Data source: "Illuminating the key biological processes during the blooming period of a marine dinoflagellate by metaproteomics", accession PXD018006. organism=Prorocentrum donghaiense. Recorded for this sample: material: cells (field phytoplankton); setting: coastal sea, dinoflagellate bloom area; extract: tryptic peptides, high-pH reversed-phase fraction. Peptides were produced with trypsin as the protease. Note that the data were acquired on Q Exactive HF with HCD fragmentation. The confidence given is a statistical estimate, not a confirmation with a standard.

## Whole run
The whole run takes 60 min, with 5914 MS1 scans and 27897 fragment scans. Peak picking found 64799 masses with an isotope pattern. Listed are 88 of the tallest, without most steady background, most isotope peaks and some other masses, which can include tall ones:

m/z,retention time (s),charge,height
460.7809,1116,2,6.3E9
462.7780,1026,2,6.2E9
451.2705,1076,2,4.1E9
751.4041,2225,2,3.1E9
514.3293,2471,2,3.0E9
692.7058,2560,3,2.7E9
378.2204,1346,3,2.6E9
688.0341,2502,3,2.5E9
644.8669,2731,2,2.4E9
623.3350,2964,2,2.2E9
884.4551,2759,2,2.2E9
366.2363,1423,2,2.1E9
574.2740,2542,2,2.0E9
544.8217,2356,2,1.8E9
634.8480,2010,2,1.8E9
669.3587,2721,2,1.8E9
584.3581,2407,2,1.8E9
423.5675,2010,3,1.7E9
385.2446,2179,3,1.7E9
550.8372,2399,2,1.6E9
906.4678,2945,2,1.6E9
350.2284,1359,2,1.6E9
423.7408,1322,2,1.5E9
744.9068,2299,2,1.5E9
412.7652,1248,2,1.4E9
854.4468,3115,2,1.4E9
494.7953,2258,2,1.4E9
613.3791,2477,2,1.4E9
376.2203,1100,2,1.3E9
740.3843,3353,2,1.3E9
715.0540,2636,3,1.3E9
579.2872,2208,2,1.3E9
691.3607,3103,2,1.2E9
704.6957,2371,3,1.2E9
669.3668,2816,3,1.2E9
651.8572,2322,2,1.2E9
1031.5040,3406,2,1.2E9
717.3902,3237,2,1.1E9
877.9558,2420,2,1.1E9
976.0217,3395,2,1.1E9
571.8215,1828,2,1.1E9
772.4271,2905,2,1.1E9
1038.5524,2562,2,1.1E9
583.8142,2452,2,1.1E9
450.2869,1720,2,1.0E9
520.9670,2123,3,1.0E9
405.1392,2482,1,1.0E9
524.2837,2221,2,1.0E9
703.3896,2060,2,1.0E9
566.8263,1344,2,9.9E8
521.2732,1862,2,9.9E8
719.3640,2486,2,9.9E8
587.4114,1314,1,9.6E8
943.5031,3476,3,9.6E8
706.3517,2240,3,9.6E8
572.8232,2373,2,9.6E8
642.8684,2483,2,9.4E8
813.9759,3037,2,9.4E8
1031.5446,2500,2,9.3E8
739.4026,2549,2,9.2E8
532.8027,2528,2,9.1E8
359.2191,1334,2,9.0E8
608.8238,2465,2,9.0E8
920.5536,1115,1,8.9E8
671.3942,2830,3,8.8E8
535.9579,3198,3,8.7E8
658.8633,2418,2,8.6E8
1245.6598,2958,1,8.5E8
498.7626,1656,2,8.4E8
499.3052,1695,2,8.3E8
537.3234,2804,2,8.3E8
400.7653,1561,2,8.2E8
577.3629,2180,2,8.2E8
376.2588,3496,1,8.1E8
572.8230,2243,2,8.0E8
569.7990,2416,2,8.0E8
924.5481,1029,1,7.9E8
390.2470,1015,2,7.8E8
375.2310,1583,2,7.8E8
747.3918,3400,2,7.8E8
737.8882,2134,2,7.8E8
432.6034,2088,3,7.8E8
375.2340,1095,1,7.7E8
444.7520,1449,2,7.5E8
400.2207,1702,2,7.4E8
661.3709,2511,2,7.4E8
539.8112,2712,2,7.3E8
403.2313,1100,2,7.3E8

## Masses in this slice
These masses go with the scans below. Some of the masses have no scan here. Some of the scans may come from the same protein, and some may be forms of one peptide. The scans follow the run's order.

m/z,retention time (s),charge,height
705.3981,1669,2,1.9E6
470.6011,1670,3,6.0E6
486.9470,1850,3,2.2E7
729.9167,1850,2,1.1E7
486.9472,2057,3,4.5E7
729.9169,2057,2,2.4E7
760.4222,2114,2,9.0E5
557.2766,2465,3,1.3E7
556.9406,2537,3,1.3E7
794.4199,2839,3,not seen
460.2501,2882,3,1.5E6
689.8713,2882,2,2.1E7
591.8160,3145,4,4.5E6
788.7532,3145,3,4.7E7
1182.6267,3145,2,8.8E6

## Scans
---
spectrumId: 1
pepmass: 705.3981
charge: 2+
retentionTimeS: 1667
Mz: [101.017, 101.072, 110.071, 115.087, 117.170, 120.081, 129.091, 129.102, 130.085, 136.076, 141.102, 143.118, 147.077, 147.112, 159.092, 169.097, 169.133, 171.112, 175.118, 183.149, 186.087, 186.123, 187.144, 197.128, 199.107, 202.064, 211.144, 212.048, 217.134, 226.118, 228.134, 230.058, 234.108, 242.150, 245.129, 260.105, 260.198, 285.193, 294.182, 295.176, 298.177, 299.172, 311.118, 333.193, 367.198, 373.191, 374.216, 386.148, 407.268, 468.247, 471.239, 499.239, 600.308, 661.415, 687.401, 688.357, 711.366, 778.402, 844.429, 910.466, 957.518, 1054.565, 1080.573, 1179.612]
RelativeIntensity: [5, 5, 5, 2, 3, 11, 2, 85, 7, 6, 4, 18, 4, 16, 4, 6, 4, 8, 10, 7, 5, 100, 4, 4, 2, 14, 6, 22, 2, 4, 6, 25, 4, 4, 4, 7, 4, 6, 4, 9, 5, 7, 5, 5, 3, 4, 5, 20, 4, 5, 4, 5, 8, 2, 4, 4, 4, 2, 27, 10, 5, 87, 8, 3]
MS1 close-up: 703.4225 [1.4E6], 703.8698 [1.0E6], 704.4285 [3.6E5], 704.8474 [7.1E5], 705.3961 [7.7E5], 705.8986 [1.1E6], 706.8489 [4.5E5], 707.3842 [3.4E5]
Annotation: 175.118: y1, 374.216: y3, 600.308: y5, 844.429: y7, 957.518: y8, 1054.565: y9, 171.112: b2, 228.134: b3, 143.118: a2, 285.193: int(VGK), 101.072: imm Q, 120.081: imm F
Proposed peptides:
1. AVGKPLPFPEAQR, 0.99
Source protein: MacB-like periplasmic core domain-containing protein (PCOR1329_LOCUS34979, A0ABN9T3S6, Prorocentrum cordatum)

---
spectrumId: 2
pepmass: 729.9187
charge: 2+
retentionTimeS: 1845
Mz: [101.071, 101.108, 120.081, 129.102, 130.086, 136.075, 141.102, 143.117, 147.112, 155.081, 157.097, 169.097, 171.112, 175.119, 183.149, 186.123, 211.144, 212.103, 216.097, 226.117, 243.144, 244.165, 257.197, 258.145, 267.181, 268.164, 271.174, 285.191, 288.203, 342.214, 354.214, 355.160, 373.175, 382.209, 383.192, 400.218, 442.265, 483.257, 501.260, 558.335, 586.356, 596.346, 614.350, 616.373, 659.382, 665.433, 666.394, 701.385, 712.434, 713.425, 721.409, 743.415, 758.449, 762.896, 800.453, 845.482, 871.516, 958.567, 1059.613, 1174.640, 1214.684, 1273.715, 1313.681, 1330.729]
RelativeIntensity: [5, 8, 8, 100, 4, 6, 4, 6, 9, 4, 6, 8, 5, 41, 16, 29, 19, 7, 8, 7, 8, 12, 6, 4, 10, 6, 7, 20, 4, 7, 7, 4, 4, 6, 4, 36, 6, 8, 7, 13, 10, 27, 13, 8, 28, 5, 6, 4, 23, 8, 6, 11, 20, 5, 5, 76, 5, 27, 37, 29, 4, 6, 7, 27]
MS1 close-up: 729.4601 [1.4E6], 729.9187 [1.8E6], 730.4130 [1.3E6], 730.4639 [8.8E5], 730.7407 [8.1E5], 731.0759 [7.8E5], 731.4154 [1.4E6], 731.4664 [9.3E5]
Annotation: 175.119: y1, 288.203: y2, 558.335: y5, 659.382: y6, 758.449: y7, 845.482: y8, 958.567: y9, 1273.715: y12, 1330.729: y13, 186.123: b2, 614.350: b6, 701.385: b7, 800.453: b8, 271.174: y2-NH3, 169.097: b2-NH3, 483.257: b5-H2O, 101.108: a1, 586.356: a6, 721.409: p-NH3 2+, 143.117: int(GL-CO), 171.112: int(GL), 258.145: int(VTG)
Proposed peptides:
1. KGLDSISVTGNVLR, 0.99
Source protein: Isopropylmalate dehydrogenase-like domain-containing protein (PCOR1329_LOCUS38274, A0ABN9TE90, Prorocentrum cordatum)

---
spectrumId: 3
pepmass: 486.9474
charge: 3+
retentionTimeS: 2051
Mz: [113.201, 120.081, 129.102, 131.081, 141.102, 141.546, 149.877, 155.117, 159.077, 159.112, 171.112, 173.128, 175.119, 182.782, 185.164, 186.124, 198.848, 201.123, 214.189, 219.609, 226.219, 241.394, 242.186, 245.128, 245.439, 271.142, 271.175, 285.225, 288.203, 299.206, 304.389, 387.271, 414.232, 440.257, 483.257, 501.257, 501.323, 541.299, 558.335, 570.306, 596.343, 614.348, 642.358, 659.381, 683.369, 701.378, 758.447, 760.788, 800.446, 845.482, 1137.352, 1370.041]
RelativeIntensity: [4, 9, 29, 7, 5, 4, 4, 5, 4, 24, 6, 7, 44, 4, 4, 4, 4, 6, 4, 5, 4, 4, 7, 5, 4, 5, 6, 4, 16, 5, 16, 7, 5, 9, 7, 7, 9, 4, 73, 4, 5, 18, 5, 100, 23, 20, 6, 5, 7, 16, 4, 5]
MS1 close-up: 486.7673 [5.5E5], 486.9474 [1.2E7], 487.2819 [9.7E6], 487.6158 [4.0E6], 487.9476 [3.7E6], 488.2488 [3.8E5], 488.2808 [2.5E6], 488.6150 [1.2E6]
The same neutral mass as scan 2, in a different charge state, but 3 min later. The peaks in common include that scan's b7, b8, y1, y2, y5, y6, y7 and y8.
Annotation: 175.119: y1, 288.203: y2, 387.271: y3, 558.335: y5, 659.381: y6, 758.447: y7, 845.482: y8, 186.124: b2, 299.206: b3, 414.232: b4, 501.257: b5, 614.348: b6, 701.378: b7, 800.446: b8, 271.175: y2-NH3, 541.299: y5-NH3, 642.358: y6-NH3, 141.102: b3-H2O 2+, 483.257: b5-H2O, 596.343: b6-H2O, 683.369: b7-H2O, 131.081: int(TG-CO), 159.077: int(TG), 171.112: int(GL), 173.128: int(SI-CO), 201.123: int(SI)
Proposed peptides:
1. KGLDSISVTGNVLR, 0.99
Source protein: Isopropylmalate dehydrogenase-like domain-containing protein (PCOR1329_LOCUS38274, A0ABN9TE90, Prorocentrum cordatum)

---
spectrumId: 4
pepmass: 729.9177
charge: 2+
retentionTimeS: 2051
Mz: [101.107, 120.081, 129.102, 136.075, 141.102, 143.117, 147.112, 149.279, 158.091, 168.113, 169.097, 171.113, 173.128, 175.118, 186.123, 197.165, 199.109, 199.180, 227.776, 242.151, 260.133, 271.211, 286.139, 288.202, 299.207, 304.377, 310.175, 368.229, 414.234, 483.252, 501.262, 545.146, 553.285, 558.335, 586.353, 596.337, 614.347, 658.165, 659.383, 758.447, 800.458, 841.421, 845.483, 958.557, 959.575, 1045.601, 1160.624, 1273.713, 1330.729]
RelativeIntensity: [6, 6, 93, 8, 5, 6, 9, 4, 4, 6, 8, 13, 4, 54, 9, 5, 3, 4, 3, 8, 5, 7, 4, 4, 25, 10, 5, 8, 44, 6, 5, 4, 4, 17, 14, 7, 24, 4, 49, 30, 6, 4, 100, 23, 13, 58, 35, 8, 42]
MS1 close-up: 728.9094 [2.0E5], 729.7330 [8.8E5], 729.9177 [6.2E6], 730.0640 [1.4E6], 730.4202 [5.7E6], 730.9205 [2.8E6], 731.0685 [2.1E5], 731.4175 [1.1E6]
The same neutral mass as scan 3, at another charge and at about the same time. The peaks in common include that scan's b6, b8, y1, y2, y5, y6, y7 and y8.
Annotation: 175.118: y1, 288.202: y2, 558.335: y5, 659.383: y6, 758.447: y7, 845.483: y8, 958.557: y9, 1045.601: y10, 1160.624: y11, 1273.713: y12, 1330.729: y13, 186.123: b2, 299.207: b3, 414.234: b4, 501.262: b5, 614.347: b6, 800.458: b8, 158.091: y1-NH3, 168.113: b2-H2O, 169.097: b2-NH3, 483.252: b5-H2O, 596.337: b6-H2O, 101.107: a1, 271.211: a3, 586.353: a6, 143.117: int(GL-CO), 171.113: int(GL), 286.139: int(GLD)
Proposed peptides:
1. KGLDSISVTGNVLR, 0.99
Source protein: Isopropylmalate dehydrogenase-like domain-containing protein (PCOR1329_LOCUS38274, A0ABN9TE90, Prorocentrum cordatum)

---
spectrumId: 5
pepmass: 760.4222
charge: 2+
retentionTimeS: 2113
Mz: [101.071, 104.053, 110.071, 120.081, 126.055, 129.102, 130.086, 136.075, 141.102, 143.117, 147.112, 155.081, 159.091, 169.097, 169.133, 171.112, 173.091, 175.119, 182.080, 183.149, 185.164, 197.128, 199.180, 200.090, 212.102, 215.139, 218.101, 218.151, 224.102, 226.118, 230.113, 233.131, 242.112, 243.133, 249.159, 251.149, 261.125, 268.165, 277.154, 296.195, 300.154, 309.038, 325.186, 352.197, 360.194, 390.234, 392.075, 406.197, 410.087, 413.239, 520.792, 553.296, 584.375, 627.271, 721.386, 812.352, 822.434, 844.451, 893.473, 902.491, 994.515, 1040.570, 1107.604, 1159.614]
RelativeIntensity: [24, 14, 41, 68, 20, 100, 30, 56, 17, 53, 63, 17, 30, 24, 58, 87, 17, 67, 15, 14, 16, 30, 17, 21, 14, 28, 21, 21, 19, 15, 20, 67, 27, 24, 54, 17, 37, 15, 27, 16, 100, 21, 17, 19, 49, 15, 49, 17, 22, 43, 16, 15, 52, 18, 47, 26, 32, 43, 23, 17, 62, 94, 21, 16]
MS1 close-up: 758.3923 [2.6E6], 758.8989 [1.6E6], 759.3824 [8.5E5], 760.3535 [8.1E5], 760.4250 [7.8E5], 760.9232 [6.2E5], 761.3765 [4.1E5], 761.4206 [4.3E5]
Annotation: 147.112: y1, 218.151: y2, 390.234: y4, 553.296: y5, 721.386: y7, 822.434: y8, 893.473: y9, 994.515: y10, 1107.604: y11, 171.112: b2, 300.154: b3, 413.239: b4, 129.102: y1-H2O, 130.086: y1-NH3, 143.117: a2, 136.075: imm Y
Proposed peptides:
1. AVELITATPAYATAK, 0.99
Source protein: Uncharacterized protein (PCOR1329_LOCUS48630, A0ABN9UJZ3, Prorocentrum cordatum)

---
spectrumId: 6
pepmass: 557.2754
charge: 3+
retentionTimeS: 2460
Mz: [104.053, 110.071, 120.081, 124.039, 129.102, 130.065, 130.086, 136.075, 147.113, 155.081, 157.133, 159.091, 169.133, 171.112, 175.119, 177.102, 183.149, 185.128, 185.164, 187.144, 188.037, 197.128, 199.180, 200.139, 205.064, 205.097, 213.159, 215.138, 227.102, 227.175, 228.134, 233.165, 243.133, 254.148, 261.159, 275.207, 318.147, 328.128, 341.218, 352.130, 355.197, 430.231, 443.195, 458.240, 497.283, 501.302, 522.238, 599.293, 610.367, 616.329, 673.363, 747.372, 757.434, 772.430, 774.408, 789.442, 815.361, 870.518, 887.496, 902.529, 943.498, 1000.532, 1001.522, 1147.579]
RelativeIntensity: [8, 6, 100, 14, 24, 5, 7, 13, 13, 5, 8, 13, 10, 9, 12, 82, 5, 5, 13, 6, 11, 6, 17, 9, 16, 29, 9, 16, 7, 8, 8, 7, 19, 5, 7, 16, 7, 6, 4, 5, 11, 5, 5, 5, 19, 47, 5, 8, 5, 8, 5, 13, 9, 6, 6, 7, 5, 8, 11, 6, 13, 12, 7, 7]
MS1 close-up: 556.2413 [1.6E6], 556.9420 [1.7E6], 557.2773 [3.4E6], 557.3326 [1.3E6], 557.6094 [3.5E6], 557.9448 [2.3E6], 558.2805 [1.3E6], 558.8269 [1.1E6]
Annotation: 147.113: y1, 275.207: y2, 501.302: y4, 616.329: y5, 747.372: y6, 943.498: y8, 1147.579: y10, 205.097: b2, 522.238: b5, 129.102: y1-H2O, 130.086: y1-NH3, 458.240: b5-CH4SO, 177.102: a2, 155.081: int(GP), 169.133: int(PV-CO), 171.112: int(LG), 197.128: int(PV), 205.064: int(GM(+15.99)), 227.102: int(PE), 233.165: int(FL-CO), 254.148: int(GPV), 261.159: int(FL), 318.147: int(LGM(+15.99)), 352.130: int(GM(+15.99)F), 355.197: int(PEK), 443.195: int(PVMD), 104.053: imm M, 120.081: imm F
Proposed peptides:
1. GFLGM(+15.99)FGPVMDPEKK selected as M+1, 0.99
Source protein: Uncharacterized protein (PCOR1329_LOCUS81747, A0ABN9Y1V5, Prorocentrum cordatum)

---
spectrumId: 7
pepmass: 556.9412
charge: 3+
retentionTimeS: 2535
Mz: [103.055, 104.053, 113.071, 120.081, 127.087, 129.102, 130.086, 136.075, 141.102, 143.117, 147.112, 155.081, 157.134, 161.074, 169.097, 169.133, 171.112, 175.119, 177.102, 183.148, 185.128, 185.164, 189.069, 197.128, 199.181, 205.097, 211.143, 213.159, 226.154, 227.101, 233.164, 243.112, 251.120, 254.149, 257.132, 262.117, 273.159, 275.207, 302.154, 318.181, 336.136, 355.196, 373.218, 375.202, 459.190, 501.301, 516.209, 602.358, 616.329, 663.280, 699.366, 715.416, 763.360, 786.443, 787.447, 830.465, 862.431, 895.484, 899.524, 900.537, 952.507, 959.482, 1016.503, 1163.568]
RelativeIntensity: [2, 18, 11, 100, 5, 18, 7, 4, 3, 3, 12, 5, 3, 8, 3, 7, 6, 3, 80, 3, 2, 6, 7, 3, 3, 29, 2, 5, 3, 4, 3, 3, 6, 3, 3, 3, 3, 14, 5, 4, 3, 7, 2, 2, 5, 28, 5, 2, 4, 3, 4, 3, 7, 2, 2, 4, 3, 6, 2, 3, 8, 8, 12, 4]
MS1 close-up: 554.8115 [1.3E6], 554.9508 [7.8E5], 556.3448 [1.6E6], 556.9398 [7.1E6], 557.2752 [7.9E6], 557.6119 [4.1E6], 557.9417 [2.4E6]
Annotation: 147.112: y1, 275.207: y2, 501.301: y4, 616.329: y5, 763.360: y6, 862.431: y7, 959.482: y8, 1016.503: y9, 1163.568: y10, 205.097: b2, 318.181: b3, 375.202: b4, 129.102: y1-H2O, 130.086: y1-NH3, 699.366: y6-CH4SO, 895.484: y8-CH4SO, 952.507: y9-CH4SO, 177.102: a2, 127.087: int(GP-CO), 143.117: int(LG-CO), 155.081: int(GP), 161.074: int(GM-CO), 169.133: int(PV-CO), 171.112: int(LG), 189.069: int(GM), 197.128: int(PV), 227.101: int(PE), 254.149: int(GPV), 302.154: int(LGM), 336.136: int(GMF), 355.196: int(PEK), 459.190: int(PVM(+15.99)D), 104.053: imm M, 120.081: imm F
Proposed peptides:
1. GFLGMFGPVM(+15.99)DPEKK, 0.99
Source protein: Uncharacterized protein (PCOR1329_LOCUS81747, A0ABN9Y1V5, Prorocentrum cordatum)

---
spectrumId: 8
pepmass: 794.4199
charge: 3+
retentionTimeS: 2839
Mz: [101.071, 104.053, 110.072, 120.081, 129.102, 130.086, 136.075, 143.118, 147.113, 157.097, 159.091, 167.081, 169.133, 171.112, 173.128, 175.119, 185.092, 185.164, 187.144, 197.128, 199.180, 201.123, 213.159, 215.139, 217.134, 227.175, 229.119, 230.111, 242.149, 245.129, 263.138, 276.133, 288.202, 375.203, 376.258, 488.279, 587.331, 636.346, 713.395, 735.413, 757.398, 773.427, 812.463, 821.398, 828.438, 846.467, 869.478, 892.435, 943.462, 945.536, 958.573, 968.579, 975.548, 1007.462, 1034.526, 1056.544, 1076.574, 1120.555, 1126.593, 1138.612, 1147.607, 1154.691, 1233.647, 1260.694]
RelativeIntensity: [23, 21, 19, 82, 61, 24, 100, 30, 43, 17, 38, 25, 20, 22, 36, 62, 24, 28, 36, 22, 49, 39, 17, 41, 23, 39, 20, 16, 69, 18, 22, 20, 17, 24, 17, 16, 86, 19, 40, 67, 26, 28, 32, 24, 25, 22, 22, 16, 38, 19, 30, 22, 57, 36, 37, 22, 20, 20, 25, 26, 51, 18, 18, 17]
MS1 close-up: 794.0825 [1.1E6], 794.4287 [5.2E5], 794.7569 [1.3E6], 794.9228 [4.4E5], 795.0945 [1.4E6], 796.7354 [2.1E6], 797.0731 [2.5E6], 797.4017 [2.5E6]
Annotation: 175.119: y1, 288.202: y2, 587.331: y5, 821.398: y7, 892.435: y8, 1007.462: y9, 1120.555: y10, 171.112: b2, 636.346: b6, 735.413: b7, 1034.526: b10, 1147.607: b11, 1260.694: b12, 757.398: y7-CH4SO, 828.438: y8-CH4SO, 943.462: y9-CH4SO, 1056.544: y10-CH4SO, 143.118: a2, 104.053: imm M, 110.072: imm H
Proposed peptides:
1. GITNLHVPSDIIIDASM(+15.99)PAMIR selected as M+1, 0.99
Source protein: Isopropylmalate dehydrogenase-like domain-containing protein (PCOR1329_LOCUS38274, A0ABN9TE90, Prorocentrum cordatum)

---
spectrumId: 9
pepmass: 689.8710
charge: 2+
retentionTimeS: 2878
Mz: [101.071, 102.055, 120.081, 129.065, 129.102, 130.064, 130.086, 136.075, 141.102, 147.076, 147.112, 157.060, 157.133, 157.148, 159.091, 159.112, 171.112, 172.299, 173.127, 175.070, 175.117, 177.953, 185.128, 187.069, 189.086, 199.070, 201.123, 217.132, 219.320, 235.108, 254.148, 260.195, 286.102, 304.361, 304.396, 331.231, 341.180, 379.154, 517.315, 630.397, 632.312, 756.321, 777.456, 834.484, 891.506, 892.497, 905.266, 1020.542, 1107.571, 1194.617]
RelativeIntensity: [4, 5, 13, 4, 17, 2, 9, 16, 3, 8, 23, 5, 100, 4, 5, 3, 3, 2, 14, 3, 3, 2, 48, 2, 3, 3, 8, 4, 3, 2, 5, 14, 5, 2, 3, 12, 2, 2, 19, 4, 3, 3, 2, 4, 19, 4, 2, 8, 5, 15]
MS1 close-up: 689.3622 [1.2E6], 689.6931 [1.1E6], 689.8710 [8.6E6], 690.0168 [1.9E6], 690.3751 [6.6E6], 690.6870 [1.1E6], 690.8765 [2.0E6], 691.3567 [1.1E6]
Annotation: 147.112: y1, 260.195: y2, 331.231: y3, 517.315: y4, 630.397: y5, 777.456: y6, 834.484: y7, 891.506: y8, 1020.542: y9, 1107.571: y10, 1194.617: y11, 185.128: b2, 129.102: y1-H2O, 130.086: y1-NH3, 254.148: b3-H2O, 341.180: b4-H2O, 157.133: a2, 147.076: int(SS-CO), 157.060: int(SS-H2O), 173.127: int(LS-CO), 175.070: int(SS), 187.069: int(EG), 201.123: int(LS), 102.055: imm E, 120.081: imm F, 159.091: imm W
Proposed peptides:
1. ALSSEGGFIWALK, 0.99
Source protein: Isopropylmalate dehydrogenase-like domain-containing protein (PCOR1329_LOCUS38274, A0ABN9TE90, Prorocentrum cordatum)

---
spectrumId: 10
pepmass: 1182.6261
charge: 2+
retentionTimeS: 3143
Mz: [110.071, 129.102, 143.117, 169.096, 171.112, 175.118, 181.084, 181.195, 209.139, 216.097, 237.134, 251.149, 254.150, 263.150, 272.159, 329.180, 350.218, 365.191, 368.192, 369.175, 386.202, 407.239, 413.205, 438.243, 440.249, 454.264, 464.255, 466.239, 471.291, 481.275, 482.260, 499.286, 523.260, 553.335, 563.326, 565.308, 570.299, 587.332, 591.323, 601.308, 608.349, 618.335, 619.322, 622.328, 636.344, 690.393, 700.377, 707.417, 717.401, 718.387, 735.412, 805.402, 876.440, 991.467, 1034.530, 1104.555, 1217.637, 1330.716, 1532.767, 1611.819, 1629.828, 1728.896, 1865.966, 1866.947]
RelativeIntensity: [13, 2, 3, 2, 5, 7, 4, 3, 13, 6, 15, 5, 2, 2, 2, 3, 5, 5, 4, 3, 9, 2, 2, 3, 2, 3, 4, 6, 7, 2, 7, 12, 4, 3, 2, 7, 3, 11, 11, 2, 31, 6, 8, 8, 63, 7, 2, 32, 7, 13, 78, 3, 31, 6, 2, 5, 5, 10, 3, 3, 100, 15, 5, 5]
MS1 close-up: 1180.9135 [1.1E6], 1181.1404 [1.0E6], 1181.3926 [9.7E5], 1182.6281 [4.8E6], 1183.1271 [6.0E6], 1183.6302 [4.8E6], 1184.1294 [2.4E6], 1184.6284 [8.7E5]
Annotation: 175.118: y1, 587.332: y5, 805.402: y7, 876.440: y8, 991.467: y9, 1104.555: y10, 1217.637: y11, 1330.716: y12, 1532.767: y14, 1629.828: y15, 1728.896: y16, 1865.966: y17, 171.112: b2, 272.159: b3, 386.202: b4, 499.286: b5, 636.344: b6, 735.412: b7, 1034.530: b10, 570.299: y5-NH3, 1611.819: y15-H2O, 254.150: b3-H2O, 368.192: b4-H2O, 369.175: b4-NH3, 481.275: b5-H2O, 482.260: b5-NH3, 618.335: b6-H2O, 619.322: b6-NH3, 717.401: b7-H2O, 143.117: a2, 471.291: a5, 608.349: a6, 707.417: a7, 169.096: int(PA), 209.139: int(HV-CO), 216.097: int(TN), 237.134: int(HV), 251.149: int(LH), 329.180: int(ITN), 350.218: int(LHV), 365.191: int(NLH), 413.205: int(PSDI), 466.239: int(TNLH), 110.071: imm H
Proposed peptides:
1. GITNLHVPSDIIIDASMPAMIR, 0.99
Source protein: Isopropylmalate dehydrogenase-like domain-containing protein (PCOR1329_LOCUS38274, A0ABN9TE90, Prorocentrum cordatum)

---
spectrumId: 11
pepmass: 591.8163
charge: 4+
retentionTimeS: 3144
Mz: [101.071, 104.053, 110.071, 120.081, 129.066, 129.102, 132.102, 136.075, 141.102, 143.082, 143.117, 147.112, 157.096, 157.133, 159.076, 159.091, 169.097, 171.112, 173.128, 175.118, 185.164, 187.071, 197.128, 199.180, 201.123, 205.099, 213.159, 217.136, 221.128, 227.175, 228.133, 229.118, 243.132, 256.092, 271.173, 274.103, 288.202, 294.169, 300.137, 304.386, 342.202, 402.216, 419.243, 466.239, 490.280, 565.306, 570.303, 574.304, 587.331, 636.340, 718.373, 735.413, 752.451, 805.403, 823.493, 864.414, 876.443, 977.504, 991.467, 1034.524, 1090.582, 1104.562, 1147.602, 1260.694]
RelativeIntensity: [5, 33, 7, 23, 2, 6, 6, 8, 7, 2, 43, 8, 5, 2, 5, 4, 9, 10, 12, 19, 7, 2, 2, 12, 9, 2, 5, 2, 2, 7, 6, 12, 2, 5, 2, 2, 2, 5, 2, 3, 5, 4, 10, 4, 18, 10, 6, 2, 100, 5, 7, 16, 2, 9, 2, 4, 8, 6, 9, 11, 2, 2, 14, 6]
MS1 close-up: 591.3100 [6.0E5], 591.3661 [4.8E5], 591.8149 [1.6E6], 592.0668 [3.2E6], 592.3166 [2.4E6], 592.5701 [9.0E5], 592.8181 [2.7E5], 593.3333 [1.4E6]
The same neutral mass as scan 10, at another charge and at about the same time. The peaks in common include that scan's b7, b10, y1, y5, y7, y8, y9 and y10.
Annotation: 175.118: y1, 288.202: y2, 419.243: y3, 490.280: y4, 587.331: y5, 294.169: y5 2+, 718.373: y6, 805.403: y7, 876.443: y8, 991.467: y9, 1104.562: y10, 171.112: b2, 636.340: b6, 735.413: b7, 1034.524: b10, 1147.602: b11, 574.304: b11 2+, 1260.694: b12, 271.173: y2-NH3, 402.216: y3-NH3, 570.303: y5-NH3, 565.306: b11-H2O 2+, 143.117: a2, 141.102: int(PA-CO), 159.076: int(AS), 169.097: int(PA), 187.071: int(DA), 197.128: int(VP), 199.180: int(II-CO), 201.123: int(DI-CO), 227.175: int(II), 228.133: int(NL), 229.118: int(DI), 256.092: int(DAS-H2O), 274.103: int(DAS), 300.137: int(MPA), 342.202: int(DII), 466.239: int(TNLH), 104.053: imm M, 110.071: imm H
Proposed peptides:
1. GITNLHVPSDIIIDASMPAMIR, 0.99
Source protein: Isopropylmalate dehydrogenase-like domain-containing protein (PCOR1329_LOCUS38274, A0ABN9TE90, Prorocentrum cordatum)

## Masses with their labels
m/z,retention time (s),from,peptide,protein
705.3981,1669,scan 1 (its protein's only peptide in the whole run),AVGKPLPFPEAQR,MacB-like periplasmic core domain-containing protein (A0ABN9T3S6) (rests on one peptide)
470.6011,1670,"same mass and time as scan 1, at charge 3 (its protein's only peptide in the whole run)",AVGKPLPFPEAQR,MacB-like periplasmic core domain-containing protein (A0ABN9T3S6) (rests on one peptide)
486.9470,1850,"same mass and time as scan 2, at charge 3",KGLDSISVTGNVLR,Isopropylmalate dehydrogenase-like domain-containing protein (A0ABN9TE90)
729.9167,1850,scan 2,KGLDSISVTGNVLR,Isopropylmalate dehydrogenase-like domain-containing protein (A0ABN9TE90)
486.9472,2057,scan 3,KGLDSISVTGNVLR,Isopropylmalate dehydrogenase-like domain-containing protein (A0ABN9TE90)
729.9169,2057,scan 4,KGLDSISVTGNVLR,Isopropylmalate dehydrogenase-like domain-containing protein (A0ABN9TE90)
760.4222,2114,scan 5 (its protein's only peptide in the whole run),AVELITATPAYATAK,Uncharacterized protein (A0ABN9UJZ3) (rests on one peptide)
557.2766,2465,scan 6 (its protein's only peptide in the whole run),GFLGM(+15.99)FGPVMDPEKK selected as M+1,Uncharacterized protein (A0ABN9Y1V5) (rests on one peptide)
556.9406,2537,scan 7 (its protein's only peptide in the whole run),GFLGMFGPVM(+15.99)DPEKK,Uncharacterized protein (A0ABN9Y1V5) (rests on one peptide)
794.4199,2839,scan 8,GITNLHVPSDIIIDASM(+15.99)PAMIR selected as M+1,Isopropylmalate dehydrogenase-like domain-containing protein (A0ABN9TE90)
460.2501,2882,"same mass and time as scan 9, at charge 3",ALSSEGGFIWALK,Isopropylmalate dehydrogenase-like domain-containing protein (A0ABN9TE90)
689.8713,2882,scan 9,ALSSEGGFIWALK,Isopropylmalate dehydrogenase-like domain-containing protein (A0ABN9TE90)
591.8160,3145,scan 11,GITNLHVPSDIIIDASMPAMIR,Isopropylmalate dehydrogenase-like domain-containing protein (A0ABN9TE90)
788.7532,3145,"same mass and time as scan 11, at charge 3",GITNLHVPSDIIIDASMPAMIR,Isopropylmalate dehydrogenase-like domain-containing protein (A0ABN9TE90)
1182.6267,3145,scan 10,GITNLHVPSDIIIDASMPAMIR,Isopropylmalate dehydrogenase-like domain-containing protein (A0ABN9TE90)

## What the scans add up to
- Scans 2, 3, 4, 8, 9, 10 and 11: 3 peptides of Isopropylmalate dehydrogenase-like domain-containing protein (PCOR1329_LOCUS38274, A0ABN9TE90, Prorocentrum cordatum). These scans cover residues 195-207, 679-700 and 877-890 of its 1047 residues.